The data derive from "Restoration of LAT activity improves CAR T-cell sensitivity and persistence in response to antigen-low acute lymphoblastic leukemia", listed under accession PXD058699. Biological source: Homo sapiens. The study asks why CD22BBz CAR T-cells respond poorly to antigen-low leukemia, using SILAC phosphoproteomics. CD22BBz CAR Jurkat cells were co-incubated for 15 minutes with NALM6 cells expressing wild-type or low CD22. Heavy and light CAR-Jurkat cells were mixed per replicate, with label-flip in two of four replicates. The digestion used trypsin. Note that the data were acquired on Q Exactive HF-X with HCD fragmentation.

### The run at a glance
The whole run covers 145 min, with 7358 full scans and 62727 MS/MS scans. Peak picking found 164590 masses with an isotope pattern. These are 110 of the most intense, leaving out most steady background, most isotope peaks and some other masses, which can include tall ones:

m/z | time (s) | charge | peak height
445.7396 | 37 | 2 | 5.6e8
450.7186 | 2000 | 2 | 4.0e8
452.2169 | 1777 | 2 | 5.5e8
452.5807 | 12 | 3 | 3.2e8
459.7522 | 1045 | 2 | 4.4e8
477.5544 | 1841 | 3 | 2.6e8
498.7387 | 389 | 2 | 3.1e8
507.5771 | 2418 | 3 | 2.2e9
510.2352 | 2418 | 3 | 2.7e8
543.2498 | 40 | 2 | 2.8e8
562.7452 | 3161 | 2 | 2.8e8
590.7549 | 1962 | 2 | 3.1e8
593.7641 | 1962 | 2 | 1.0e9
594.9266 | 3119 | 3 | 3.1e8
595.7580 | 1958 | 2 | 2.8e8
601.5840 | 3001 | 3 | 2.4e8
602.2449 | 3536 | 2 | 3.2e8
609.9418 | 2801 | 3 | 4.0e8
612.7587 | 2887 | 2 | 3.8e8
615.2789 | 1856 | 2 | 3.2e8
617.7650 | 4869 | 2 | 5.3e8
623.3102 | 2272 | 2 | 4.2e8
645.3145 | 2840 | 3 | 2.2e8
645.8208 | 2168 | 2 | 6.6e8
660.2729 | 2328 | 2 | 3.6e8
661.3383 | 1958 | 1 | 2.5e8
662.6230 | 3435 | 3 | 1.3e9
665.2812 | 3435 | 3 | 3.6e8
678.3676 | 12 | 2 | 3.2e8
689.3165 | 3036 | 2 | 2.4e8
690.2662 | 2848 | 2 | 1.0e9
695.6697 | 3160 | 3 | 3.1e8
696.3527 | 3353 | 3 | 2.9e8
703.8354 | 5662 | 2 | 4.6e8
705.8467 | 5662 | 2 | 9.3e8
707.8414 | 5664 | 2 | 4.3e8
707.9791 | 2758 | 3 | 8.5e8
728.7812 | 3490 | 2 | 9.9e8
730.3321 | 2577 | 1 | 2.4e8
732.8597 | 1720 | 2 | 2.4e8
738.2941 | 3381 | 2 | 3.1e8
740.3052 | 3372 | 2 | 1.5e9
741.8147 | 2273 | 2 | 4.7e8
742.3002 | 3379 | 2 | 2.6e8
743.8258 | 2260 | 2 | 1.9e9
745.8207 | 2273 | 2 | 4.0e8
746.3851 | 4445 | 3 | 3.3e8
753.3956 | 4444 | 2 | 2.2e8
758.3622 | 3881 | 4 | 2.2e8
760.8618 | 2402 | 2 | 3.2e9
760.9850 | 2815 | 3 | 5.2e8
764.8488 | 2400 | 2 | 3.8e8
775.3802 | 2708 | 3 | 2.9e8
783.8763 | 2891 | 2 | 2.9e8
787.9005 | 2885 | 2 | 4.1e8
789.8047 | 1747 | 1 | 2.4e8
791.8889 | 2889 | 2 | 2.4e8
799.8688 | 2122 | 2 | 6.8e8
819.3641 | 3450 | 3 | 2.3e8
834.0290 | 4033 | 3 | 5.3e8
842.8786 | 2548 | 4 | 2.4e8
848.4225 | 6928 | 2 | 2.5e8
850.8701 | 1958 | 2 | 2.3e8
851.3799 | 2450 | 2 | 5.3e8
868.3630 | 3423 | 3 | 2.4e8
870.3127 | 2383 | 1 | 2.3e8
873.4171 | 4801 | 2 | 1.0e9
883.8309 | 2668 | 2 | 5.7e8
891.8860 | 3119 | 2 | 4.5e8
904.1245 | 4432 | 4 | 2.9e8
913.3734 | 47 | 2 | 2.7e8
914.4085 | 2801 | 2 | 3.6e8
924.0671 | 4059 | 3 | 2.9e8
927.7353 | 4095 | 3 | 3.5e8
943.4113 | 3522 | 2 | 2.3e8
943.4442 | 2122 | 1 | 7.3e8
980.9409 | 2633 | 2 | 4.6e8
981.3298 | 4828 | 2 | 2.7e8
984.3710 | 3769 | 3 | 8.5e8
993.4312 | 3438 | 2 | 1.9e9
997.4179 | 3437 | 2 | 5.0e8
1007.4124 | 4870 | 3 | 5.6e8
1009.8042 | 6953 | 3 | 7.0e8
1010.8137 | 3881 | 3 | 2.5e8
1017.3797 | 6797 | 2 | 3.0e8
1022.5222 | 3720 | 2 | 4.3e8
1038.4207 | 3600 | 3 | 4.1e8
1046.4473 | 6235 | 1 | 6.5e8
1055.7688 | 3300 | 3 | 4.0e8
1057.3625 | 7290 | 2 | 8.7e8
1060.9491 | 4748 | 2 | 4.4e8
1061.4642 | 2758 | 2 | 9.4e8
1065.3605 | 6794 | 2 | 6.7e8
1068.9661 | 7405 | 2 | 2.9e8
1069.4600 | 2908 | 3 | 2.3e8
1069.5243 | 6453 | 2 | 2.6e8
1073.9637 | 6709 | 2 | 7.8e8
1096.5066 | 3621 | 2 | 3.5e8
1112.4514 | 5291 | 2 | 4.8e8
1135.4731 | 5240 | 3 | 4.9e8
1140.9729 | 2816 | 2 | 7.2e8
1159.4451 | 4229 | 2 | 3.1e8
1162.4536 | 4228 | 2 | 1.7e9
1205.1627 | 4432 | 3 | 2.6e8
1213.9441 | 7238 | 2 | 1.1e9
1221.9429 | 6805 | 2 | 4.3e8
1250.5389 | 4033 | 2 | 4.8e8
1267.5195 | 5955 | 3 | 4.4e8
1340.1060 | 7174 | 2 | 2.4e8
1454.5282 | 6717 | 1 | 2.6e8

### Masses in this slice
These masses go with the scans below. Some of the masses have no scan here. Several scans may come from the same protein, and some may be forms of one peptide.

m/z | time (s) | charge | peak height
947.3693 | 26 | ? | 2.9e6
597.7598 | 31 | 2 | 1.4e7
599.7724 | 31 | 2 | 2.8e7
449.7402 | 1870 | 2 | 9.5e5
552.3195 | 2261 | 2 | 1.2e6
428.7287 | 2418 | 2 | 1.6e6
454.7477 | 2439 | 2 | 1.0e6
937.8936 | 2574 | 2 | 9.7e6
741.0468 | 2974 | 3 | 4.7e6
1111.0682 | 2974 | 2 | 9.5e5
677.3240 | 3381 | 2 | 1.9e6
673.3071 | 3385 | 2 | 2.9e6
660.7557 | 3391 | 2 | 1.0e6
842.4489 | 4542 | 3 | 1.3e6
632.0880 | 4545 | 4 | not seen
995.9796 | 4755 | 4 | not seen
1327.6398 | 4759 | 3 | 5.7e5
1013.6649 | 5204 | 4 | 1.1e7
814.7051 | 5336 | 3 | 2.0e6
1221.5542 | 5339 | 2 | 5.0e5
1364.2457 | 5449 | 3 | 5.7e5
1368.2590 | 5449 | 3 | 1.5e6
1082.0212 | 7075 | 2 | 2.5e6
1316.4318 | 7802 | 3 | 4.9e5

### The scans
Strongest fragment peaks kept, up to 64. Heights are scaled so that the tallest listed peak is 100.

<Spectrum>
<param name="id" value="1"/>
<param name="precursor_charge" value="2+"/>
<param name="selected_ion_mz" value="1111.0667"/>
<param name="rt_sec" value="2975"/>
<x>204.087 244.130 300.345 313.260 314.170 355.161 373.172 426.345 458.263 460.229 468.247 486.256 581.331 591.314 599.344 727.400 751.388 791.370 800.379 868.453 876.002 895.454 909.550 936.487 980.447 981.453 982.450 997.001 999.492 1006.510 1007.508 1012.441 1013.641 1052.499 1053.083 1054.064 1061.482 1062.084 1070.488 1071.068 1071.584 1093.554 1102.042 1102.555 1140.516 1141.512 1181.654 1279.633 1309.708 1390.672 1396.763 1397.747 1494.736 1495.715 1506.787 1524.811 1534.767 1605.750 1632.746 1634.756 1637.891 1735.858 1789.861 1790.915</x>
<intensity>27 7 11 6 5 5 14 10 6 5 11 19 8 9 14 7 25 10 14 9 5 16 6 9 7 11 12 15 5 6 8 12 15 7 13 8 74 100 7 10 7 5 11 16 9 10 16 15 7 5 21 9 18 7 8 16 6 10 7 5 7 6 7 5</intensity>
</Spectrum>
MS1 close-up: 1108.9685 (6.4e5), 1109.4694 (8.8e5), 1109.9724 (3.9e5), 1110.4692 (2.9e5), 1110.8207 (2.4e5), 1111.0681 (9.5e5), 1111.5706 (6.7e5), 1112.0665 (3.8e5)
Annotated peaks:
prec-H3PO4²⁺ 1062.084
y14-H3PO4 1396.763
b5 486.256
y14 1494.736
prec-NH3²⁺ 1102.555
y15-H3PO4 1524.811
y12-H3PO4 1181.654
y12 1279.633
b4 373.172
b6 599.344
b5-H2O 468.247
y15-NH3 1605.750
y3 426.345
y16²⁺ 868.453
y8 936.487
b6-H2O 581.331
b3 244.130
y13-H3PO4 1309.708
b7 727.400
y16-H3PO4 1637.891
y16 1735.858
a5 458.263
y2 313.260
y9-H3PO4 909.550
int(AEL) 314.170
y13-NH3 1390.672
y17-H3PO4²⁺ 876.002
b4-H2O 355.161
Candidate peptides:
1) TAAELLQSQGSQAGGS[Phospho]QTLK[Label:2H(4)]R[Label:13C(6)]: 65%
2) TAAELLQSQGSQAGGSQT[Phospho]LK[Label:2H(4)]R[Label:13C(6)]: 30%
These differ only in where the modification sits.
From: Septin-6 (SEPTIN6, Q14141)

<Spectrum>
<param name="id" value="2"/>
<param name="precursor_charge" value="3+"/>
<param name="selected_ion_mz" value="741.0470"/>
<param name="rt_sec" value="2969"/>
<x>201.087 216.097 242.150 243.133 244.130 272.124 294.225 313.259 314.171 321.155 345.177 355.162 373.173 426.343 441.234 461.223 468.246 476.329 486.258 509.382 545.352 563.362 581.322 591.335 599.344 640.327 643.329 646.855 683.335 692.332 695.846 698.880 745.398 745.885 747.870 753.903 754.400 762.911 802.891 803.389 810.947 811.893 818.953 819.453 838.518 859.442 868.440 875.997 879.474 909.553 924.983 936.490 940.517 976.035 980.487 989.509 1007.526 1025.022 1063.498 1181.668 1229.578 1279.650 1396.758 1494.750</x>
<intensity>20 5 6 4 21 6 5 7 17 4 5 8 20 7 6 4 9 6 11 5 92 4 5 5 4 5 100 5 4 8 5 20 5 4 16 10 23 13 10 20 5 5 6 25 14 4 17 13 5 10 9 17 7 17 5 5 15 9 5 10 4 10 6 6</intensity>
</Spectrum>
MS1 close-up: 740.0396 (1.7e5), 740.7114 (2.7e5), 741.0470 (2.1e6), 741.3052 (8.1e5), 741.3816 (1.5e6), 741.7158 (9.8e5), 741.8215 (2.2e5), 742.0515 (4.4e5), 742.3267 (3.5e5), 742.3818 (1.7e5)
Annotated peaks:
y16-H3PO4²⁺ 819.453
b3 244.130
y14-H3PO4²⁺ 698.880
b4 373.173
y15-NH3²⁺ 803.389
int(AE) 201.087
y8 936.490
y19-H3PO4²⁺ 976.035
y16²⁺ 868.440
int(AEL) 314.171
y14²⁺ 747.870
y9 1007.526
y8-H3PO4 838.518
y15-H3PO4²⁺ 762.911
y17-H3PO4²⁺ 875.997
b5 486.258
y15-H2O²⁺ 802.891
y9-H3PO4 909.553
y12 1279.650
y12-H3PO4 1181.668
y17²⁺ 924.983
b5-H2O 468.246
y19²⁺ 1025.022
b4-H2O 355.162
y3 426.343
y2 313.259
y18-H3PO4²⁺ 940.517
int(LQ) 242.150
y14 1494.750
int(AAE) 272.124
y14-H3PO4 1396.758
a4 345.177
y4-H3PO4 509.382
y13-NH3²⁺ 695.846
y15²⁺ 811.893
y7 879.474
b6-H2O 581.322
y12²⁺ 640.327
y12-H3PO4²⁺ 591.335
int(QS) 216.097
y18-H2O²⁺ 980.487
y18²⁺ 989.509
b6 599.344
y16-H2O²⁺ 859.442
int(EL) 243.133
Candidate peptides:
1) TAAELLQSQGSQAGGSQT[Phospho]LK[Label:2H(4)]R[Label:13C(6)]: 80%
2) TAAELLQSQGSQAGGS[Phospho]QTLK[Label:2H(4)]R[Label:13C(6)]: 20%
These differ only in where the modification sits.
From: Septin-6 (SEPTIN6, Q14141)

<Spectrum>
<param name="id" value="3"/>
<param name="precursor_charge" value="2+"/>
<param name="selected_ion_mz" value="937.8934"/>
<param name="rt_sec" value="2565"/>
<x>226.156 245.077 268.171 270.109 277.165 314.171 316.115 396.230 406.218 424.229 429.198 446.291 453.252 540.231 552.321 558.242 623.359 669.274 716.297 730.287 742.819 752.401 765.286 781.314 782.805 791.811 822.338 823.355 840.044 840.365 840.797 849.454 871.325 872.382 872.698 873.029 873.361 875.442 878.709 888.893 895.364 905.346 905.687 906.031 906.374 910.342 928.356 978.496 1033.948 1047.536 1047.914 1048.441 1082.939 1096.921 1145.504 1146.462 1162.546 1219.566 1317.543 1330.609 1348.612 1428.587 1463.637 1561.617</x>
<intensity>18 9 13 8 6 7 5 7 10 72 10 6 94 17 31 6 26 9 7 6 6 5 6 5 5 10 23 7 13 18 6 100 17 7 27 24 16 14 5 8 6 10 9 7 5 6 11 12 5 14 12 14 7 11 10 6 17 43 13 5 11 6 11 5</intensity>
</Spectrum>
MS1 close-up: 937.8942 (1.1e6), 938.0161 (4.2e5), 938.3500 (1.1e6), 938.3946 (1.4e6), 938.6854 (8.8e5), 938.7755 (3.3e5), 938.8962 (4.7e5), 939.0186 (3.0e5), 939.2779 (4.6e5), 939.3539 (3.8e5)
Annotated peaks:
y8 849.454
y4 453.252
y12-H3PO4 1219.566
y5 552.321
y6 623.359
b5-H2O 540.231
y11-H3PO4 1162.546
y12 1317.543
y2 268.171
y9 978.496
y13-H3PO4 1348.612
y14-H3PO4 1463.637
b9-H3PO4 928.356
b4 429.198
y10 1145.504
int(ED) 245.077
y3 396.230
b3 314.171
b5 558.242
b7 730.287
y13-H2O 1428.587
int(AED) 316.115
y7 752.401
y14²⁺ 781.314
y14 1561.617
Candidate peptides:
1) LAEDEGDS[Phospho]EPEAVGQSR[Label:13C(6)]: 99%
From: Tyrosine-protein kinase BAZ1B (BAZ1B, Q9UIG0)

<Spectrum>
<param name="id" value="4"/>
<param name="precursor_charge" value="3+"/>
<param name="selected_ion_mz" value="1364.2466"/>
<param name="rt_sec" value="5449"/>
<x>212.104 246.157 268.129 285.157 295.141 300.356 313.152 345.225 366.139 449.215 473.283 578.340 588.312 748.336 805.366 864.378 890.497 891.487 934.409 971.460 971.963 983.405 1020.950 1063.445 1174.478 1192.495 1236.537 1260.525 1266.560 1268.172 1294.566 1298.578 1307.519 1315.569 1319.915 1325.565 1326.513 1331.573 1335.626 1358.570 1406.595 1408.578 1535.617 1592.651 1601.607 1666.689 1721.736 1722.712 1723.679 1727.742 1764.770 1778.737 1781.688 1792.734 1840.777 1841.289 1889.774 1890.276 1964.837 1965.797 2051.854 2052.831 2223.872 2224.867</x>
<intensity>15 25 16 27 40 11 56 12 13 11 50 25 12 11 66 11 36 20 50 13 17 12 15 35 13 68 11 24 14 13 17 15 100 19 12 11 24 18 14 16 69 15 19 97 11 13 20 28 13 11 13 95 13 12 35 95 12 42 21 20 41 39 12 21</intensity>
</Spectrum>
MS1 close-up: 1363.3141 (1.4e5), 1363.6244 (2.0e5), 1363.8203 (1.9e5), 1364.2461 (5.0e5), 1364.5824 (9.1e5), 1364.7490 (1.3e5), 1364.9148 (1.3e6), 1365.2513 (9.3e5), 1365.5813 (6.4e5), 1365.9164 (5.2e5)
Annotated peaks:
y11 1307.519
y14 1592.651
y33²⁺ 1841.289
y16 1778.737
y12 1406.595
y10 1192.495
y7 805.366
b4 313.152
y8 934.409
y4 473.283
y34²⁺ M+1 1890.276
y18 2051.854
b4-H2O 295.141
b10 890.497
y9 1063.445
y34-H3PO4²⁺ 1840.777
a4 285.157
y2 246.157
int(PGPVAR) 578.340
y20 M+1 2224.867
y13 1535.617
prec-H3PO4³⁺ 1331.573
b20-H3PO4²⁺ M+1 971.963
prec-NH3³⁺ 1358.570
b3 212.104
b20-H3PO4²⁺ 971.460
y10-H2O 1174.478
y20 2223.872
y34²⁺ 1889.774
y5 588.312
y3 345.225
y6 748.336
b6-H2O 449.215
Candidate peptides:
1) GPGTPGPVARPSYS[Phospho]SFTQGDSWGEGEVDEEEGC[Carbamidomethyl]DQVAR: 30%
2) GPGTPGPVARPS[Phospho]YSSFTQGDSWGEGEVDEEEGC[Carbamidomethyl]DQVAR: 30%
3) GPGTPGPVARPSYSS[Phospho]FTQGDSWGEGEVDEEEGC[Carbamidomethyl]DQVAR: 25%
4) GPGTPGPVARPSYSSFT[Phospho]QGDSWGEGEVDEEEGC[Carbamidomethyl]DQVAR: 10%
These differ only in where the modification sits.
From: ADP-ribosylation factor-like protein 6-interacting protein 6 (ARL6IP6, Q8N6S5)

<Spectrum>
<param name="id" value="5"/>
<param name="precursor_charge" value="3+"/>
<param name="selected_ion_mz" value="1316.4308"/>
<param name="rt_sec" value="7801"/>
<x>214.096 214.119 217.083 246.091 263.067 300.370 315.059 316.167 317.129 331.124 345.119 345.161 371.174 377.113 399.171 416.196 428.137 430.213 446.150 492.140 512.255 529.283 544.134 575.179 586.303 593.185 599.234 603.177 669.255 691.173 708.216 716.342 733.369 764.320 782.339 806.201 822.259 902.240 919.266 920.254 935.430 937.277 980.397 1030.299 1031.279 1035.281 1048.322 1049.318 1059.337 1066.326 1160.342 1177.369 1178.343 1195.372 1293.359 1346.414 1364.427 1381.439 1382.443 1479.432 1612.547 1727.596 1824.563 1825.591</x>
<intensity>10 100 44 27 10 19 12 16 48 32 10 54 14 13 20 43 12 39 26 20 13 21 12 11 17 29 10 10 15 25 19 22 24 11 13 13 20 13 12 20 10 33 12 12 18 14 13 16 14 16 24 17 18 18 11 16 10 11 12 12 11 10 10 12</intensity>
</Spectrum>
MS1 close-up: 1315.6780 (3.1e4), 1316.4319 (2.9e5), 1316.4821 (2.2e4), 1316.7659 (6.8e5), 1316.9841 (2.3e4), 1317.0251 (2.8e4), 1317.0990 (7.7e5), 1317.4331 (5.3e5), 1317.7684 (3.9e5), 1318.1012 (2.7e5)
Annotated peaks:
b2 214.119
b3 345.161
int(NMA) 317.129
y2-H3PO4 217.083
b4 416.196
int(NMAL) 430.213
y8-H3PO4 937.277
y3-H3PO4 331.124
y5-H3PO4 593.185
int(NM) 246.091
y4-H3PO4 446.150
y5 691.173
b7 733.369
b7-NH3 716.342
b5 529.283
y7-H3PO4 822.259
b4-NH3 399.171
y7 920.254
int(DNDM[Oxidation]) 492.140
y6-H3PO4 708.216
y10-H3PO4 1195.372
b6 586.303
y9-H3PO4 1066.326
y8 1035.281
y6 806.201
int(NDM[Oxidation]) 377.113
y7-H2O 902.240
b5-NH3 512.255
y12 1479.432
y4 544.134
y2 315.059
y12-H3PO4 M+1 1382.443
y12-H3PO4 1381.439
y10 1293.359
b9 935.430
Candidate peptides:
1) VNMALGFSDFDLS[Phospho]EGDDDDDDDGEEEDNDM[Oxidation]DNS[Phospho]E: 95%
From: Isoform ZAKbeta of Mitogen-activated protein kinase kinase kinase 20 (MAP3K20, Q9NYL2-2)

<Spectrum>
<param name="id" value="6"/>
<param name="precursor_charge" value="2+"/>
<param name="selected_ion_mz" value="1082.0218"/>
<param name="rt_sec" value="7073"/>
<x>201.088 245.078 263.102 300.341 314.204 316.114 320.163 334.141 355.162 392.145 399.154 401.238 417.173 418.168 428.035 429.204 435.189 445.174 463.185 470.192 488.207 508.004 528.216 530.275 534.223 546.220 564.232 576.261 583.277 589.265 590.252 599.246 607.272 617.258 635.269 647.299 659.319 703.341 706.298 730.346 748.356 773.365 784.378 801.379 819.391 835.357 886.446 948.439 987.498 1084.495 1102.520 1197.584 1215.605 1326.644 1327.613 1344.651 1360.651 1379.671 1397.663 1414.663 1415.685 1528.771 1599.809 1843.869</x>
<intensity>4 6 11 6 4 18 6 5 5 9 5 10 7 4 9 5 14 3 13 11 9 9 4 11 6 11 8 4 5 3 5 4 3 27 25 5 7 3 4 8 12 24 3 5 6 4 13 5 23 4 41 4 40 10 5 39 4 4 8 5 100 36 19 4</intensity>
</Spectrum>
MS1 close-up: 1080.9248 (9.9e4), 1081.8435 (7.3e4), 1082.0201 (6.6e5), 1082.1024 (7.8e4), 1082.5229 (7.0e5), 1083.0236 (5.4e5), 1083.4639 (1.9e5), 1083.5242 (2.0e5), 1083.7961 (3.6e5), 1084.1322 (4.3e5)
Annotated peaks:
y12 1415.685
y9 1102.520
y10 1215.605
y11 1344.651
y13 1528.771
b6-H2O 617.258
b6 635.269
y6 773.365
y8 987.498
y14 1599.809
int(DEA) 316.114
b4 435.189
y7 886.446
int(AFDE) 463.185
b7 748.356
int(FD) 263.102
b5-H2O 546.220
y4 530.275
y11-H2O 1326.644
y3 401.238
int(FDE) 392.145
y12-H2O 1397.663
b7-H2O 730.346
b5 564.232
b4-H2O 417.173
y5 659.319
int(DE) 245.078
b3 320.163
b8 819.391
b8-H2O 801.379
b9 948.439
int(AFD) 334.141
y11-NH3 1327.613
y16 1843.869
y10-H2O 1197.584
int(EA) 201.088
y2 314.204
a6 607.272
Candidate peptides:
1) TAFDEAIAELDTLNEESYK[Label:2H(4)]: 99%
From: 14-3-3 protein beta/alpha (YWHAB, P31946)

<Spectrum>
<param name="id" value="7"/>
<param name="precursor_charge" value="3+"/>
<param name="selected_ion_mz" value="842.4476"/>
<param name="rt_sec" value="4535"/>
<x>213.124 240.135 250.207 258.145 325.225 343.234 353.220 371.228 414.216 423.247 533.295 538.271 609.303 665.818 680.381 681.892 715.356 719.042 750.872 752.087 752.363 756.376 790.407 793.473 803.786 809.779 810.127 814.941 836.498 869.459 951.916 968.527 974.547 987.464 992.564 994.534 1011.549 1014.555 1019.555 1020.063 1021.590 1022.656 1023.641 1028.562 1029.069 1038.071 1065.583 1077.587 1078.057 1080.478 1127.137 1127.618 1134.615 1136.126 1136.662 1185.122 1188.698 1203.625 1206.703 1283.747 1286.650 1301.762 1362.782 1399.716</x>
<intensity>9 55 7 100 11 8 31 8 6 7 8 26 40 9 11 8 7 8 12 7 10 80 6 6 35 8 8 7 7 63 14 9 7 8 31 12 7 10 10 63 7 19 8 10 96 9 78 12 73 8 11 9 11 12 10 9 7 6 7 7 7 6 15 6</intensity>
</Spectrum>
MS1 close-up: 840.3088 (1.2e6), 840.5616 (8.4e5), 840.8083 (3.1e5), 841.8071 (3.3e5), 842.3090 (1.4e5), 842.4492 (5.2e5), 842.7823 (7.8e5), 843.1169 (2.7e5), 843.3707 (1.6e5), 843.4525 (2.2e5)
Annotated peaks:
b3 258.145
y19-H3PO4²⁺ 1029.069
y7 756.376
y10 1065.583
y19²⁺ 1078.057
y8 869.459
b3-H2O 240.135
y6 609.303
b4-H2O 353.220
y5 538.271
b9 1022.656
b13-H3PO4 1362.782
b18²⁺ 994.534
y21-H3PO4²⁺ 1136.126
y20²⁺ 1134.615
y14²⁺ 752.363
y9 968.527
y21²⁺ 1185.122
b13-H3PO4²⁺ 681.892
y10²⁺ 533.295
prec-H3PO4³⁺ 809.779
a4 343.234
b4 371.228
int(PYR[Label:13C(6)]) 423.247
b11-H2O 1188.698
b16-H3PO4²⁺ 836.498
b11 1206.703
b7 793.473
Candidate peptides:
1) GVTIPYR[Label:13C(6)]PK[Label:2H(4)]PSSS[Phospho]PVIFAGGQDR[Label:13C(6)]: 55%
2) GVTIPYR[Label:13C(6)]PK[Label:2H(4)]PS[Phospho]SSPVIFAGGQDR[Label:13C(6)]: 30%
3) GVTIPYR[Label:13C(6)]PK[Label:2H(4)]PSS[Phospho]SPVIFAGGQDR[Label:13C(6)]: 15%
These differ only in where the modification sits.
From: Poly(rC)-binding protein 2 (PCBP2, Q15366)

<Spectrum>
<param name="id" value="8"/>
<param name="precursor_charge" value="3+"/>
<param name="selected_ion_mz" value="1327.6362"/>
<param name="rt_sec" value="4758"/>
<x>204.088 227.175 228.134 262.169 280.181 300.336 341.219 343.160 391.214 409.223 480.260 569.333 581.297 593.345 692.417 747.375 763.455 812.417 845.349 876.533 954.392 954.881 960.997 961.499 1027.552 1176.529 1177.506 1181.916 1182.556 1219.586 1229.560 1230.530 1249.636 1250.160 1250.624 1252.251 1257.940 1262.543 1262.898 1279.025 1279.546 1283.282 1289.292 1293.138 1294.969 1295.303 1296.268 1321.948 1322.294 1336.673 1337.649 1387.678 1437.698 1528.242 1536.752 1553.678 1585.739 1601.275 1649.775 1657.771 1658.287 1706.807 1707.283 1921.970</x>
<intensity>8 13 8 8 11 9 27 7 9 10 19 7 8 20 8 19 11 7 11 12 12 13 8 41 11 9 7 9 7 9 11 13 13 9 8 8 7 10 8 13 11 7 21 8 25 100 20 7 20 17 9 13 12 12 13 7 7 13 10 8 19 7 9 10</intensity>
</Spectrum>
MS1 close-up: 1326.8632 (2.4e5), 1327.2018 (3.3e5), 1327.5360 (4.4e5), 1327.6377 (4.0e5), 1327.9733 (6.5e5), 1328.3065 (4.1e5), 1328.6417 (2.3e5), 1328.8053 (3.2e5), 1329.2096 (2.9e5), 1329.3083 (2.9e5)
Annotated peaks:
prec-H3PO4³⁺ M+1 1295.303
y17²⁺ 961.499
b3 341.219
prec-H3PO4³⁺ 1294.969
y5 593.345
prec-NH3³⁺ M+1 1322.294
y4 480.260
y24²⁺ 1336.673
y11 1249.636
b2 227.175
y26²⁺ 1437.698
y8 876.533
y2 280.181
y18²⁺ 1027.552
y7 763.455
y29²⁺ 1649.775
y17 1921.970
y3 409.223
y3-H2O 391.214
y30-H3PO4²⁺ 1657.771
y6 692.417
y23²⁺ 1293.138
y33³⁺ 1252.251
y2-H2O 262.169
int(NLD) 343.160
b5 569.333
y30²⁺ 1706.807
b7 812.417
prec-NH3³⁺ 1321.948
Candidate peptides:
1) IINLDNES[Phospho]QTTSSSNNEK[Label:2H(4)]PGEQEK[Label:2H(4)]EEDIAVLAEEK[Label:2H(4)]: 70%
2) IINLDNESQT[Phospho]TSSSNNEK[Label:2H(4)]PGEQEK[Label:2H(4)]EEDIAVLAEEK[Label:2H(4)]: 10%
3) IINLDNESQTT[Phospho]SSSNNEK[Label:2H(4)]PGEQEK[Label:2H(4)]EEDIAVLAEEK[Label:2H(4)]: 10%
These differ only in where the modification sits.
From: WD repeat-containing protein 48 (WDR48, Q8TAF3)

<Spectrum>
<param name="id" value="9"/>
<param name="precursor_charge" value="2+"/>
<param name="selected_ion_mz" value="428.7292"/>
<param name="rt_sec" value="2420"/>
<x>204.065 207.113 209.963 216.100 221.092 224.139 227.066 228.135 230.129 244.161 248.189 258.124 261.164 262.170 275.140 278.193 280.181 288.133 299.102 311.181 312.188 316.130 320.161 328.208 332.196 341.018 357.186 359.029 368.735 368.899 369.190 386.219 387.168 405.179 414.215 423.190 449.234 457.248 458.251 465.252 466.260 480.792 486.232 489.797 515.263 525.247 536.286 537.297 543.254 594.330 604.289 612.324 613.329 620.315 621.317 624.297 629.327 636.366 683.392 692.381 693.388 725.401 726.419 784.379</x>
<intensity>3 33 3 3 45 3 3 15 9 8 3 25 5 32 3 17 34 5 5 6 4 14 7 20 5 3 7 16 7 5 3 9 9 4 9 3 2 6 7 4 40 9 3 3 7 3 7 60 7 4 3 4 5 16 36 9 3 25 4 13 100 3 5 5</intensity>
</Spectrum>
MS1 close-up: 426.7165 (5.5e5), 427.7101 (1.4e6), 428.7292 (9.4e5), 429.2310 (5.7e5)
Annotated peaks:
y6 693.388
y4 537.297
b2 221.092
y3 466.260
y2 280.181
y2-H2O 262.170
int(AW) 258.124
y5 636.366
int(GVA) 228.135
int(WE) 316.130
int(GVAW) 414.215
int(AW-CO) 230.129
int(AWE) 387.168
b3 320.161
int(WE-CO) 288.133
int(VAWE) 486.232
y3-NH3 449.234
Candidate peptides:
1) YGVAWEK[Label:2H(4)]: 99%
From: Delta(14)-sterol reductase LBR (LBR, Q14739)

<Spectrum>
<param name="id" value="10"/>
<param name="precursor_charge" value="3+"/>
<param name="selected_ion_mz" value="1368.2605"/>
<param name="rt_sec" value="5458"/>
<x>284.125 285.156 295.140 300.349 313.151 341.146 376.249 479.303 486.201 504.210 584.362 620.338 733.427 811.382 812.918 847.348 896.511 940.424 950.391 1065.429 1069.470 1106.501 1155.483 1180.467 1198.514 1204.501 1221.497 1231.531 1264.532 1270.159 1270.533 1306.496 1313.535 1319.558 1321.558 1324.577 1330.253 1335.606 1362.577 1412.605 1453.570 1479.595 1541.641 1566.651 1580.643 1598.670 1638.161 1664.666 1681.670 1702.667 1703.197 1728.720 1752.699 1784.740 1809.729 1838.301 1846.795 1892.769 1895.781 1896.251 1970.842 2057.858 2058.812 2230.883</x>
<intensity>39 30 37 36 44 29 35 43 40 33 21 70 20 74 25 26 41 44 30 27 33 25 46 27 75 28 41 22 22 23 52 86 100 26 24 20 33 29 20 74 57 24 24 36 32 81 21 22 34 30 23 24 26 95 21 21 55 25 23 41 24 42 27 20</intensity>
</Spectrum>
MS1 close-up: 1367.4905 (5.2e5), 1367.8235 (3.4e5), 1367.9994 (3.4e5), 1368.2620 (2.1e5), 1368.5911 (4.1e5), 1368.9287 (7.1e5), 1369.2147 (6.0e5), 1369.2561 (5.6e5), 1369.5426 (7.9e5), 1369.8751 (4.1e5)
Annotated peaks:
y11 1313.535
y16 1784.740
y14 1598.670
y10 1198.514
y7 811.382
y12 1412.605
y34-H3PO4²⁺ 1846.795
y8 940.424
b4 313.151
y4 479.303
y18 2057.858
b10 896.511
y22-NH3²⁺ 1221.497
b4-H2O 295.140
y9 1069.470
y14-H2O 1580.643
a4 285.156
prec-H3PO4³⁺ 1335.606
y13 1541.641
y34²⁺ 1895.781
b31-NH3²⁺ 1638.161
int(PGPVAR[Label:13C(6)]) 584.362
prec-NH3³⁺ 1362.577
Candidate peptides:
1) GPGTPGPVAR[Label:13C(6)]PSYS[Phospho]SFTQGDSWGEGEVDEEEGC[Carbamidomethyl]DQVAR[Label:13C(6)]: 25%
2) GPGTPGPVAR[Label:13C(6)]PS[Phospho]YSSFTQGDSWGEGEVDEEEGC[Carbamidomethyl]DQVAR[Label:13C(6)]: 25%
3) GPGTPGPVAR[Label:13C(6)]PSYSS[Phospho]FTQGDSWGEGEVDEEEGC[Carbamidomethyl]DQVAR[Label:13C(6)]: 20%
4) GPGTPGPVAR[Label:13C(6)]PSYSSFT[Phospho]QGDSWGEGEVDEEEGC[Carbamidomethyl]DQVAR[Label:13C(6)]: 10%
These differ only in where the modification sits.
From: ADP-ribosylation factor-like protein 6-interacting protein 6 (ARL6IP6, Q8N6S5), if the peptide is right

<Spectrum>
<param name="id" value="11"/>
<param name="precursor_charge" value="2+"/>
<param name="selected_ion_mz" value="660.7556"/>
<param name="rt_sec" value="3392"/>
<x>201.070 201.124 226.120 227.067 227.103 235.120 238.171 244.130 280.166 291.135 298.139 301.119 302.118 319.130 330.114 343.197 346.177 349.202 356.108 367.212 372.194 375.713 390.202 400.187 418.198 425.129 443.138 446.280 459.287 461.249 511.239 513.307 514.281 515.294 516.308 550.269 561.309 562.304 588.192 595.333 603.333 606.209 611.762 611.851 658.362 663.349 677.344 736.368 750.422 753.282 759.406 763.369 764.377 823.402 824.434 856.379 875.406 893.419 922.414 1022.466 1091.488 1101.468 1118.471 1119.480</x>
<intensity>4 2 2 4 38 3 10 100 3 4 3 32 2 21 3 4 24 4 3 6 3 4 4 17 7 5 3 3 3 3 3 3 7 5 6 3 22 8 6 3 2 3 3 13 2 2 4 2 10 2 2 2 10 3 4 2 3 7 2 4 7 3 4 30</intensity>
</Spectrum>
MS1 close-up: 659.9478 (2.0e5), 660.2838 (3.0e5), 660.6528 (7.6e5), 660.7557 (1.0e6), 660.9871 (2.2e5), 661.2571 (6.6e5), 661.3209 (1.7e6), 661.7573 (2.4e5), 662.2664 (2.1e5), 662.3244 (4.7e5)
Annotated peaks:
y2 238.171
y6 764.377
y4 514.281
y7 893.419
y9-H3PO4 1091.488
y3 367.212
y5 677.344
y3-H2O 349.202
y8 1022.466
b2-H3PO4 201.070
b3-H3PO4 330.114
y7-H2O 875.406
prec-H3PO4²⁺ 611.762
Candidate peptides:
1) MS[Phospho]EESYFESK[Label:2H(4)]: 90%
From: Isoform ZAKbeta of Mitogen-activated protein kinase kinase kinase 20 (MAP3K20, Q9NYL2-2)

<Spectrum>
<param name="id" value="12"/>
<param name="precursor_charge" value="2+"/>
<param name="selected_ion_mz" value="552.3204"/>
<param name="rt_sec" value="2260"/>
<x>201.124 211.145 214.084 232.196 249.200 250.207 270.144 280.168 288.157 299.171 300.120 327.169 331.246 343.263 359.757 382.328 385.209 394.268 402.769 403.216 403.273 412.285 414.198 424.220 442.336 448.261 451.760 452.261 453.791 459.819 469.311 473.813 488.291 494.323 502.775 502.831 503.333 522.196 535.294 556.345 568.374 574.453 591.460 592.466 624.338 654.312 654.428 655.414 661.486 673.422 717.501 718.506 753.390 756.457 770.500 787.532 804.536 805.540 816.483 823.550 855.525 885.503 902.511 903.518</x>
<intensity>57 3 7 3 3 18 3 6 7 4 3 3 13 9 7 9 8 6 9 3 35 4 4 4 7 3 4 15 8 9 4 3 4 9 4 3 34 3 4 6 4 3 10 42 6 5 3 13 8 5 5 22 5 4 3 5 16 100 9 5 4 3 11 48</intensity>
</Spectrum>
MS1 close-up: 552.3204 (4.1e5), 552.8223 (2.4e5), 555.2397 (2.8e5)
Annotated peaks:
y8-H3PO4 805.540
b2 201.124
y8 903.518
y5 592.466
y8-H3PO4²⁺ 403.273
prec-H3PO4²⁺ 503.333
y7-H3PO4 718.506
y2 250.207
y8²⁺ 452.261
y6-H3PO4²⁺ 331.246
int(PLK[Label:2H(4)]) 343.263
y9-H3PO4²⁺ 459.819
y3 382.328
y7 816.483
y6-H3PO4 661.486
int(PLK[Label:2H(4)]V) 442.336
y7-H3PO4²⁺ 359.757
b3 288.157
b7-H3PO4 624.338
b9-H3PO4 855.525
b5-H3PO4 414.198
b8-H3PO4 756.457
y8-H2O 885.503
y2-H2O 232.196
b3-H2O 270.144
int(PL) 211.145
b4-H2O 327.169
Candidate peptides:
1) SLSGS[Phospho]PLK[Label:2H(4)]VK[Label:2H(4)]: 99%
From: Tyrosine-protein kinase BAZ1B (BAZ1B, Q9UIG0)

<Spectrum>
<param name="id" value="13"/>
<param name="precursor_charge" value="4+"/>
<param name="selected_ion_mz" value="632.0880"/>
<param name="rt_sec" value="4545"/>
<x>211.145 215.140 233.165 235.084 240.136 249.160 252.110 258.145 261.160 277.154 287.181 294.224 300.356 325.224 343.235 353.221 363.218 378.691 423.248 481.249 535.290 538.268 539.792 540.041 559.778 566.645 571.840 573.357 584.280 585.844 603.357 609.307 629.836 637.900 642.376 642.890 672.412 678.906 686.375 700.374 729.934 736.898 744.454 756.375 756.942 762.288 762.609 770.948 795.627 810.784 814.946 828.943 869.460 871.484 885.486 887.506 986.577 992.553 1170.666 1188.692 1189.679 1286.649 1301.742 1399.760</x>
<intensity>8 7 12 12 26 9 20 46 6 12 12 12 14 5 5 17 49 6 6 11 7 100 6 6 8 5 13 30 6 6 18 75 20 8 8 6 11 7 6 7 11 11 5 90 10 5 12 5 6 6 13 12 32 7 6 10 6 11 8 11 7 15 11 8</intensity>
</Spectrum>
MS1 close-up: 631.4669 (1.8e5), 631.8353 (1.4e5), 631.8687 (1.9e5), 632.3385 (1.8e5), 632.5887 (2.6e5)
Annotated peaks:
y5 538.268
y7 756.375
y6 609.307
b3 258.145
y8 869.460
b3-H2O 240.136
b4-H2O 353.221
int(IF-CO) 233.165
b15²⁺ 828.943
y4 481.249
int(IP) 211.145
int(TI) 215.140
y7²⁺ 378.691
int(PYR[Label:13C(6)]) 423.248
b16²⁺ 885.486
int(IF) 261.160
Candidate peptides:
1) GVTIPYR[Label:13C(6)]PK[Label:2H(4)]PSSS[Phospho]PVIFAGGQDR[Label:13C(6)]: 50%
2) GVTIPYR[Label:13C(6)]PK[Label:2H(4)]PSS[Phospho]SPVIFAGGQDR[Label:13C(6)]: 15%
3) GVTIPYR[Label:13C(6)]PK[Label:2H(4)]PS[Phospho]SSPVIFAGGQDR[Label:13C(6)]: 15%
4) GVTIPY[Phospho]R[Label:13C(6)]PK[Label:2H(4)]PSSSPVIFAGGQDR[Label:13C(6)]: 10%
These differ only in where the modification sits.
From: Poly(rC)-binding protein 2 (PCBP2, Q15366)

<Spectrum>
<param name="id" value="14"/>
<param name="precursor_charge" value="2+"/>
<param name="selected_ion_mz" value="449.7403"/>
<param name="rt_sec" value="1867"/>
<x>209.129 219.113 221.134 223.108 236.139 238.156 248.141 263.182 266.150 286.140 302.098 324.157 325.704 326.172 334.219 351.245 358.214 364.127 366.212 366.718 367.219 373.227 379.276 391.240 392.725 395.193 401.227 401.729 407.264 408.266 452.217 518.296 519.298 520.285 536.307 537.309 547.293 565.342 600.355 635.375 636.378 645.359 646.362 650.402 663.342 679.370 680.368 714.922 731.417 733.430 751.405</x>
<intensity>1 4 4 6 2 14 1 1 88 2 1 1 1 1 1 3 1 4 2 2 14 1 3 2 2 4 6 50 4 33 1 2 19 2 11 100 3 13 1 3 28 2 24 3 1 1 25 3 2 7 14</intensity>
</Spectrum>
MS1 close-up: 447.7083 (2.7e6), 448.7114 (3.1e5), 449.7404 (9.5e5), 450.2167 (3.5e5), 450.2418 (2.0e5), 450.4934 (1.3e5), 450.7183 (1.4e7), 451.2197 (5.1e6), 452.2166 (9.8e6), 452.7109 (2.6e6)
Annotated peaks:
y6 680.368
y7 751.405
y5 565.342
b2 219.113
y3 379.276
y2-NH3 263.182
y6-NH3 663.342
Candidate peptides:
1) FADGEVVR[Label:13C(6)]: 80%
From: Delta(14)-sterol reductase LBR (LBR, Q14739), if the peptide is right

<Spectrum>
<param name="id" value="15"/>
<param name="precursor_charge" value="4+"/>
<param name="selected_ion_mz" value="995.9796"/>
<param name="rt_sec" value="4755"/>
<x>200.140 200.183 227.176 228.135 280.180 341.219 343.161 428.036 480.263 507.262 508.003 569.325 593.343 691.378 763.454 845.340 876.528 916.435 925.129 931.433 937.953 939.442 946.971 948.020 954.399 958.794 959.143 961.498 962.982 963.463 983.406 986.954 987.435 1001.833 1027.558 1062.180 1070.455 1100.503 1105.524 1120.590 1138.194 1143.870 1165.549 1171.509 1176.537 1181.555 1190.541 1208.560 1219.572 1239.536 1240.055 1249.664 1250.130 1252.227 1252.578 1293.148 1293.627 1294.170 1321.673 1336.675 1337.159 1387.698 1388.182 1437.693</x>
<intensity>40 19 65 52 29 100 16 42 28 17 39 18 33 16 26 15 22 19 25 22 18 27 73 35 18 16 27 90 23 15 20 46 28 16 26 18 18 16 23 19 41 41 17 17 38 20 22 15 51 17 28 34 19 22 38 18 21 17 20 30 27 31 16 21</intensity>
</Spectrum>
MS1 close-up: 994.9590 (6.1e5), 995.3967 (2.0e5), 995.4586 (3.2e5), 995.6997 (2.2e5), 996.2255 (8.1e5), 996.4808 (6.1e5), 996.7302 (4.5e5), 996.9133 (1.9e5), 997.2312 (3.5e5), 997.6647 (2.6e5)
Annotated peaks:
b3 341.219
y17²⁺ 961.498
b2 227.176
int(IN) 228.135
y30³⁺ 1138.194
int(IN-CO) 200.140
y31³⁺ 1176.537
y11 1249.664
y5 593.343
y24²⁺ 1336.675
y2 280.180
y4 480.263
y7 763.454
y18²⁺ 1027.558
y25³⁺ 925.129
y33³⁺ 1252.227
y8 876.528
y26²⁺ 1437.693
y10 1120.590
b19-NH3²⁺ 1070.455
y23²⁺ 1293.148
b5 569.325
y26³⁺ 958.794
y12²⁺ 691.378
int(NLD) 343.161
Candidate peptides:
1) IINLDNES[Phospho]QTTSSSNNEK[Label:2H(4)]PGEQEK[Label:2H(4)]EEDIAVLAEEK[Label:2H(4)]: 65%
2) IINLDNESQT[Phospho]TSSSNNEK[Label:2H(4)]PGEQEK[Label:2H(4)]EEDIAVLAEEK[Label:2H(4)]: 15%
3) IINLDNESQTTS[Phospho]SSNNEK[Label:2H(4)]PGEQEK[Label:2H(4)]EEDIAVLAEEK[Label:2H(4)]: 5%
4) IINLDNESQTT[Phospho]SSSNNEK[Label:2H(4)]PGEQEK[Label:2H(4)]EEDIAVLAEEK[Label:2H(4)]: 5%
These differ only in where the modification sits.
From: WD repeat-containing protein 48 (WDR48, Q8TAF3)

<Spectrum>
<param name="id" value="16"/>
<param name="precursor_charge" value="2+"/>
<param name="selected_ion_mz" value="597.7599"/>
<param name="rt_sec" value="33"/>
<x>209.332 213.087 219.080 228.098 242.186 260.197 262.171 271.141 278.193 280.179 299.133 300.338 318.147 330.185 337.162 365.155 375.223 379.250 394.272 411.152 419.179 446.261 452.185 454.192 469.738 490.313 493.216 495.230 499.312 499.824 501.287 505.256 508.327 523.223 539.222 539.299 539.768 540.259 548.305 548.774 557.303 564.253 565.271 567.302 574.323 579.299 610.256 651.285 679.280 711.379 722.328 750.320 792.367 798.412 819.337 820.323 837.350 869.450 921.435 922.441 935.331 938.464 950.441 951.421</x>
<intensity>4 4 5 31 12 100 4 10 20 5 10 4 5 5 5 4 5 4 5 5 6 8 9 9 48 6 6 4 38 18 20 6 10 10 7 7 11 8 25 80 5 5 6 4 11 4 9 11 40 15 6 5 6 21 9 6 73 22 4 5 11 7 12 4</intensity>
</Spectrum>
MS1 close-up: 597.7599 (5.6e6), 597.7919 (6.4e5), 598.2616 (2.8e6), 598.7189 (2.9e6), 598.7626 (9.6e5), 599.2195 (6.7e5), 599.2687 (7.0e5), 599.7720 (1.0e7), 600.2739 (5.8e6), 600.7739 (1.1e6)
Annotated peaks:
y2 260.197
prec-H3PO4²⁺ 548.774
b9-H3PO4 837.350
y9-H3PO4²⁺ 469.738
b3-H3PO4 228.098
y8 869.450
y7 798.412
y6 711.379
y2-H2O 242.186
b10-H3PO4 950.441
b7-H3PO4 651.285
y5 574.323
b9 935.331
b6-H3PO4 523.223
b4-H3PO4 299.133
y4 446.261
y9-H3PO4 938.464
b9-H3PO4²⁺ 419.179
b8-H3PO4 722.328
y10-H3PO4²⁺ 505.256
int(HQA) 337.162
y3 375.223
Candidate peptides:
1) SAS[Phospho]ASHQADIK: 98%
From: Delta(14)-sterol reductase LBR (LBR, Q14739)

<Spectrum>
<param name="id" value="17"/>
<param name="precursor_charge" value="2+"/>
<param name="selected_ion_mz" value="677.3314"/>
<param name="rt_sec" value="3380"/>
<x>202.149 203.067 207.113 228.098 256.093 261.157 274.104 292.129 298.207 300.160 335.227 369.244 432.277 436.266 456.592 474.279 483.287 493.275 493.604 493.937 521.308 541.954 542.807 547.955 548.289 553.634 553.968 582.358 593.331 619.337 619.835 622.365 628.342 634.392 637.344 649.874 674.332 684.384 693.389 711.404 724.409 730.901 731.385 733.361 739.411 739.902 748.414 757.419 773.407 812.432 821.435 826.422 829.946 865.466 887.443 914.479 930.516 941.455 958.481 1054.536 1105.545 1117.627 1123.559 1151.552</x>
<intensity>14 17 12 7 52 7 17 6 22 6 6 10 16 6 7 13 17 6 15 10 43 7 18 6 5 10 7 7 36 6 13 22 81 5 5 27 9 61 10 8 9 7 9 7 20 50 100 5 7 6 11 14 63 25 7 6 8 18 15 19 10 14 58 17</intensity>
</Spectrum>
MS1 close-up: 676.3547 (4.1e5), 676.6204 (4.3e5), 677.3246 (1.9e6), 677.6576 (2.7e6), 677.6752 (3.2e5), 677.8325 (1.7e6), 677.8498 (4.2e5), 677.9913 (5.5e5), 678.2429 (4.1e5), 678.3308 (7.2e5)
Annotated peaks:
prec-H3PO4²⁺ 628.342
y10-H3PO4 1123.559
y2 298.207
y9 1054.536
y8 941.455
y4 483.287
b9-H3PO4 958.481
y7 826.422
b2-H3PO4 202.149
b10-H3PO4 1105.545
y6-H2O 693.389
y3 369.244
b6-H3PO4 674.332
y6 711.404
b8-H3PO4 887.443
y5 582.358
Candidate peptides:
1) K[Label:2H(4)]S[Phospho]LDDEVNAFK[Label:2H(4)]: 99%
From: Septin-6 (SEPTIN6, Q14141)

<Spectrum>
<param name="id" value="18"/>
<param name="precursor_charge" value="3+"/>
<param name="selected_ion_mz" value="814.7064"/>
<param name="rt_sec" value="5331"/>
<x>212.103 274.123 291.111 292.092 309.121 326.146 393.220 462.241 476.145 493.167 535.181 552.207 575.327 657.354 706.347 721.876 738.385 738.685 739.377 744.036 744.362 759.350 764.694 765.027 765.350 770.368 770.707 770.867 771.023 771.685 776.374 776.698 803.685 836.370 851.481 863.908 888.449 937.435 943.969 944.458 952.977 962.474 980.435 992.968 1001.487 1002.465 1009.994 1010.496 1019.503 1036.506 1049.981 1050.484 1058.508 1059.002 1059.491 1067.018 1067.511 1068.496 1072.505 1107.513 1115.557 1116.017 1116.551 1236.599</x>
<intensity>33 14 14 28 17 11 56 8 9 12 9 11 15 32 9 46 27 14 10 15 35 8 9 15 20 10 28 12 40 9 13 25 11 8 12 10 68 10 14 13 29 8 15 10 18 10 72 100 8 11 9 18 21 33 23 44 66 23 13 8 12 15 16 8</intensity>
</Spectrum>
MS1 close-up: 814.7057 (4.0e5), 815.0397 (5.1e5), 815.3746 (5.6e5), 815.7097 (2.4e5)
Annotated peaks:
y16-H3PO4²⁺ M+1 1010.496
y16-H3PO4²⁺ 1009.994
y14-H3PO4²⁺ 888.449
y17-H3PO4²⁺ M+1 1067.511
y3 393.220
y12-H3PO4²⁺ 721.876
y17-H3PO4²⁺ 1067.018
b2 212.103
y11-H3PO4²⁺ 657.354
y15-H3PO4²⁺ 952.977
y6-H3PO4 738.385
y16-H2O²⁺ M+1 1050.484
b3-NH3 309.121
y5-H3PO4 575.327
y17²⁺ 1116.017
y12²⁺ 770.867
y7-H3PO4 851.481
b3 326.146
b5-NH3 552.207
y14²⁺ 937.435
y13²⁺ 863.908
y15-H2O²⁺ 992.968
y16-H2O²⁺ 1049.981
y11²⁺ 706.347
y4-H3PO4 462.241
y6 836.370
Candidate peptides:
1) NPNNEFWEANR[Label:13C(6)]DIYLS[Phospho]PDR[Label:13C(6)]: 99%
From: U2 small nuclear ribonucleoprotein auxiliary factor 35 kDa subunit-related protein 2 (ZRSR2, Q15696)

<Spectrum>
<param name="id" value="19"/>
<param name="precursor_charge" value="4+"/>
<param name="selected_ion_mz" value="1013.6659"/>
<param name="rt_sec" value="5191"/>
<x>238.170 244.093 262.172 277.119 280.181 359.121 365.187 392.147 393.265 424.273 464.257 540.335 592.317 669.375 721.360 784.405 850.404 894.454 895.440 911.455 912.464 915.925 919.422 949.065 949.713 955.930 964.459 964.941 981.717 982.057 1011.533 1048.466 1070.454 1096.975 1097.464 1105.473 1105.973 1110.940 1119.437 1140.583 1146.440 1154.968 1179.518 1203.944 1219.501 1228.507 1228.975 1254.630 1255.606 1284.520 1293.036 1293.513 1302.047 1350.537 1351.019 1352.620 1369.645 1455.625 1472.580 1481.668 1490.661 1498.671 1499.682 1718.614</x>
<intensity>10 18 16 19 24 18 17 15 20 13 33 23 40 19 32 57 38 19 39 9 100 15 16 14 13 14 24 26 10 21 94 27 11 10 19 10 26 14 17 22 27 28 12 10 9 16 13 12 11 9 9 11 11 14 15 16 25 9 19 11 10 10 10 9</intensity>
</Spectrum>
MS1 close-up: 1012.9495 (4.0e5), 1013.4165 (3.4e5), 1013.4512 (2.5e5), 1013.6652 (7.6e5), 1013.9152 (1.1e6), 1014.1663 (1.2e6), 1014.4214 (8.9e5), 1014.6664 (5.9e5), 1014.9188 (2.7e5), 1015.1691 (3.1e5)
Annotated peaks:
y7 912.464
y8 1011.533
y6 784.405
b5 592.317
y7-NH3 895.440
b7 850.404
b4 464.257
b6 721.360
b21-H3PO4²⁺ 1154.968
b9 1146.440
b9-H3PO4 1048.466
y11 1369.645
y2 280.181
y4 540.335
y9 1140.583
y3 393.265
y5 669.375
y7-H2O 894.454
int(FE) 277.119
int(EDN) 359.121
int(NE) 244.093
b3 365.187
b20-H3PO4²⁺ 1119.437
y2-H2O 262.172
b22-H3PO4²⁺ 1228.507
y11-NH3 1352.620
b8-H3PO4 919.422
int(FED) 392.147
b24-H3PO4²⁺ 1350.537
y10 1254.630
y12-NH3 1481.668
b21²⁺ 1203.944
b15-H3PO4 1718.614
Candidate peptides:
1) R[Label:13C(6)]SDVQEES[Phospho]EGS[Phospho]DTDDNK[Label:2H(4)]DSAAFEDNEVQDEFLEK[Label:2H(4)]: 55%
2) R[Label:13C(6)]SDVQEES[Phospho]EGSDT[Phospho]DDNK[Label:2H(4)]DSAAFEDNEVQDEFLEK[Label:2H(4)]: 30%
3) R[Label:13C(6)]SDVQEES[Phospho]EGSDTDDNK[Label:2H(4)]DS[Phospho]AAFEDNEVQDEFLEK[Label:2H(4)]: 10%
These differ only in where the modification sits.
From: Tyrosine-protein kinase BAZ1B (BAZ1B, Q9UIG0)

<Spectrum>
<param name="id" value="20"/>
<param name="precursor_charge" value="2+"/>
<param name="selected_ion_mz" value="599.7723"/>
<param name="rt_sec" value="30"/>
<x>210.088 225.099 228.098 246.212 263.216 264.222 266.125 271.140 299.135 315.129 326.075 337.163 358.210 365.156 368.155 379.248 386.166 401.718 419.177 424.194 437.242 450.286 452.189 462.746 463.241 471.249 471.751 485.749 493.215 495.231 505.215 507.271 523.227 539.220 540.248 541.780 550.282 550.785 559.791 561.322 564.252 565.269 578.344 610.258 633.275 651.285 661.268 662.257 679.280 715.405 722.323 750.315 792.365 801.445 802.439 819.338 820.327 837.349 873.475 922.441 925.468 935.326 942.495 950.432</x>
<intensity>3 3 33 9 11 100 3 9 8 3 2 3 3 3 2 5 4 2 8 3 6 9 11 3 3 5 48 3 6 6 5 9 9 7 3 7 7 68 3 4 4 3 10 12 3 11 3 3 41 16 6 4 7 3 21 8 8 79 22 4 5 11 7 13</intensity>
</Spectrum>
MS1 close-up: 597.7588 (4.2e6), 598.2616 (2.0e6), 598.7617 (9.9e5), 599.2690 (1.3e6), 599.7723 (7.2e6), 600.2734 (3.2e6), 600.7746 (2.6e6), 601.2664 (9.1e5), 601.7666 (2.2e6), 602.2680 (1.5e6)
Compared with scan 16, this peptide measures about 4.02 Da heavier. The peaks in common include that scan's b9. Shifted by that mass: that scan's y2 to 264.222, y3 to 379.248, y4 to 450.286, y5 to 578.344, y6 to 715.405.
Annotated peaks:
y2 264.222
b9-H3PO4 837.349
prec-H3PO4²⁺ 550.785
y9-H3PO4²⁺ 471.751
b3-H3PO4 228.098
y8 873.475
y7 802.439
y6 715.405
b10-H3PO4 950.432
b7-H3PO4 651.285
b9 935.326
int(HQAD) 452.189
y5 578.344
y10-H3PO4²⁺ 507.271
y2-H2O 246.212
y4 450.286
b6-H3PO4 523.227
b9-H3PO4²⁺ 419.177
b4-H3PO4 299.135
y9-H3PO4 942.495
b8-H3PO4 722.323
y8²⁺ 437.242
y3 379.248
y5-NH3 561.322
b5-H3PO4 386.166
int(ASHQ) 424.194
y6²⁺ 358.210
int(HQA) 337.163
int(SH) 225.099
int(QAD) 315.129
int(HQ) 266.125
y7²⁺ 401.718
b3 326.075
Candidate peptides:
1) SAS[Phospho]ASHQADIK[Label:2H(4)]: 99%
From: Delta(14)-sterol reductase LBR (LBR, Q14739)

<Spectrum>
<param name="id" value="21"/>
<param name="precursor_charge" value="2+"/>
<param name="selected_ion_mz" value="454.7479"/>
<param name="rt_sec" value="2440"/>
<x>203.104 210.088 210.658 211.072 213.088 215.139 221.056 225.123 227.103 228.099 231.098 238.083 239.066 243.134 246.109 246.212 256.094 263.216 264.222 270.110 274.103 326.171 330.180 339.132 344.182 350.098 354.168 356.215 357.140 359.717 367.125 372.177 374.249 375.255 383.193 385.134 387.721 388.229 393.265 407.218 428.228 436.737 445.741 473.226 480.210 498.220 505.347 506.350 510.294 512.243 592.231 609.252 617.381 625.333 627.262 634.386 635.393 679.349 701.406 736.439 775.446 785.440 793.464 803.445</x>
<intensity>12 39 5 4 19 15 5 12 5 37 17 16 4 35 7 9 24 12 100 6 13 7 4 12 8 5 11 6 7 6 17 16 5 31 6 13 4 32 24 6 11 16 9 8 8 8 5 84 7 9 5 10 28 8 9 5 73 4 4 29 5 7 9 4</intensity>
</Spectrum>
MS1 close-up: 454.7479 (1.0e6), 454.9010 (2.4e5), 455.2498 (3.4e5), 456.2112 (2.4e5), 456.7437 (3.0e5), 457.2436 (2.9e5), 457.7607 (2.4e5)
Annotated peaks:
y2 264.222
y4 506.350
y5 635.393
int(EL) 243.134
y7-H2O²⁺ 388.229
y3-H2O 375.255
y6 736.439
y5-H2O 617.381
y3 393.265
b3-H2O 256.094
int(TE-H2O) 213.088
int(TE) 231.098
int(ELE) 372.177
int(EL-CO) 215.139
b4-H2O 385.134
b3 274.103
int(EL-H2O) 225.123
int(TE-CO) 203.104
int(ELE-H2O) 354.168
y7 793.464
prec-H2O²⁺ 445.741
b6-H2O 627.262
y2-H2O 246.212
b5-H2O 498.220
int(TELE) 473.226
int(TEL) 344.182
int(TEL-H2O) 326.171
a3 246.109
y6-H2O²⁺ 359.717
y7-H2O 775.446
Candidate peptides:
1) DGTELELK[Label:2H(4)]: 99%
From: Delta(14)-sterol reductase LBR (LBR, Q14739)

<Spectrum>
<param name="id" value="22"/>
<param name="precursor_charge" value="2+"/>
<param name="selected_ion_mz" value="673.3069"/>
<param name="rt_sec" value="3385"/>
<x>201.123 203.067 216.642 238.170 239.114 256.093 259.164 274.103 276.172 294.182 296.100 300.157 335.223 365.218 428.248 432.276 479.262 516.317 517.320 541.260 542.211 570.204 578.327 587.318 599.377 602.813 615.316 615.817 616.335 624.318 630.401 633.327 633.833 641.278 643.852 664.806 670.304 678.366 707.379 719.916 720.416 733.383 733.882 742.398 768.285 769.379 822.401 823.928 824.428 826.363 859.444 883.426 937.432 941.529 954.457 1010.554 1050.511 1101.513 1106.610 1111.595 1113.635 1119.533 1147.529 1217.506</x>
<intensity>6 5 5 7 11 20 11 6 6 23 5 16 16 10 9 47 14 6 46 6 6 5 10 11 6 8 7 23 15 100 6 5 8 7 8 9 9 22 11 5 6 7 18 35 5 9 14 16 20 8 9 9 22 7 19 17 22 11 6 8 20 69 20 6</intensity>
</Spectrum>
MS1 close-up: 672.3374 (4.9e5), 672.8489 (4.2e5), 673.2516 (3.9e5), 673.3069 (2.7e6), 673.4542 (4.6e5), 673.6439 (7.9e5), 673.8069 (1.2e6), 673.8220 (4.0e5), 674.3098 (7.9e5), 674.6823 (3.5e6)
Annotated peaks:
prec-H3PO4²⁺ 624.318
y10-H3PO4 1119.533
y2 294.182
y9 1050.511
y8 937.432
b9-H3PO4 954.457
y4 479.262
y7 822.401
b10-H3PO4 1101.513
y6 707.379
y5 578.327
y3 365.218
b6-H3PO4 670.304
b8-H3PO4 883.426
b7-H3PO4 769.379
y10 1217.506
b5-H3PO4 541.260
y2-H2O 276.172
b2 296.100
b6 768.285
Candidate peptides:
1) KS[Phospho]LDDEVNAFK: 99%
From: Septin-6 (SEPTIN6, Q14141)

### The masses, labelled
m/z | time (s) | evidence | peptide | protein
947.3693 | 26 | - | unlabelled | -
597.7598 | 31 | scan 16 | SAS[Phospho]ASHQADIK | LBR
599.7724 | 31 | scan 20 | SAS[Phospho]ASHQADIK[Label:2H(4)] | LBR
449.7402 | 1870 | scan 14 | FADGEVVR[Label:13C(6)] (uncertain) | LBR, if the peptide is right
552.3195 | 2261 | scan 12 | SLSGS[Phospho]PLK[Label:2H(4)]VK[Label:2H(4)] | BAZ1B
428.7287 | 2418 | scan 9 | YGVAWEK[Label:2H(4)] | LBR
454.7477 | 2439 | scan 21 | DGTELELK[Label:2H(4)] | LBR
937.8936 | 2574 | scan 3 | LAEDEGDS[Phospho]EPEAVGQSR[Label:13C(6)] | BAZ1B
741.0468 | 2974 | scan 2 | TAAELLQSQGSQAGGSQT[Phospho]LK[Label:2H(4)]R[Label:13C(6)] (site uncertain) | SEPTIN6
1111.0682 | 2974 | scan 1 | TAAELLQSQGSQAGGS[Phospho]QTLK[Label:2H(4)]R[Label:13C(6)] (site uncertain) | SEPTIN6
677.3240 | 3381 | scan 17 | K[Label:2H(4)]S[Phospho]LDDEVNAFK[Label:2H(4)] | SEPTIN6
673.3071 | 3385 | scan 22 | KS[Phospho]LDDEVNAFK | SEPTIN6
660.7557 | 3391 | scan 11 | MS[Phospho]EESYFESK[Label:2H(4)] | MAP3K20
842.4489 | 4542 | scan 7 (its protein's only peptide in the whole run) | GVTIPYR[Label:13C(6)]PK[Label:2H(4)]PSSS[Phospho]PVIFAGGQDR[Label:13C(6)] (site uncertain) | PCBP2 (rests on one peptide)
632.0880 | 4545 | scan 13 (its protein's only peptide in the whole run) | GVTIPYR[Label:13C(6)]PK[Label:2H(4)]PSSS[Phospho]PVIFAGGQDR[Label:13C(6)] (site uncertain) | PCBP2 (rests on one peptide)
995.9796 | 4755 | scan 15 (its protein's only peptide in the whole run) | IINLDNES[Phospho]QTTSSSNNEK[Label:2H(4)]PGEQEK[Label:2H(4)]EEDIAVLAEEK[Label:2H(4)] (site uncertain) | WDR48 (rests on one peptide)
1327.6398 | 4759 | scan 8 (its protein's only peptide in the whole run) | IINLDNES[Phospho]QTTSSSNNEK[Label:2H(4)]PGEQEK[Label:2H(4)]EEDIAVLAEEK[Label:2H(4)] (site uncertain) | WDR48 (rests on one peptide)
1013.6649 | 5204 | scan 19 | R[Label:13C(6)]SDVQEES[Phospho]EGS[Phospho]DTDDNK[Label:2H(4)]DSAAFEDNEVQDEFLEK[Label:2H(4)] (site uncertain) | BAZ1B
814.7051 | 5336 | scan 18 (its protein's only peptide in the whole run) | NPNNEFWEANR[Label:13C(6)]DIYLS[Phospho]PDR[Label:13C(6)] | ZRSR2 (rests on one peptide)
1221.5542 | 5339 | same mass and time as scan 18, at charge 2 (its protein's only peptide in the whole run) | NPNNEFWEANR[Label:13C(6)]DIYLS[Phospho]PDR[Label:13C(6)] | ZRSR2 (rests on one peptide)
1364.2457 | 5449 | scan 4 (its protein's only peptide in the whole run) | GPGTPGPVARPSYS[Phospho]SFTQGDSWGEGEVDEEEGC[Carbamidomethyl]DQVAR (site uncertain) | ARL6IP6 (rests on one peptide)
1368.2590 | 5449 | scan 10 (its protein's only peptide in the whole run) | GPGTPGPVAR[Label:13C(6)]PSYS[Phospho]SFTQGDSWGEGEVDEEEGC[Carbamidomethyl]DQVAR[Label:13C(6)] (only a guess) | ARL6IP6, if the peptide is right (rests on one peptide)
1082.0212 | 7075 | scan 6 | TAFDEAIAELDTLNEESYK[Label:2H(4)] | YWHAB
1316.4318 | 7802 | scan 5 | VNMALGFSDFDLS[Phospho]EGDDDDDDDGEEEDNDM[Oxidation]DNS[Phospho]E | MAP3K20

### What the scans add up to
- Scans 1, 2, 17 and 22: 2 peptides of Septin-6 (SEPTIN6, Q14141). These scans cover residues 387-397 and 401-421 of its 434 residues.
- Scans 3, 12 and 19: 3 peptides of Tyrosine-protein kinase BAZ1B (BAZ1B, Q9UIG0). These scans cover residues 345-354, 698-731 and 1461-1477 of its 1483 residues.
- Scans 5 and 11: 2 peptides of Isoform ZAKbeta of Mitogen-activated protein kinase kinase kinase 20 (MAP3K20, Q9NYL2-2). These scans cover residues 338-347 and 422-455 of its 455 residues.
- Scans 9, 16, 20 and 21: 3 peptides of Delta(14)-sterol reductase LBR (LBR, Q14739). These scans cover residues 43-50, 97-107 and 595-601 of its 615 residues. Scan 14 may belong here too.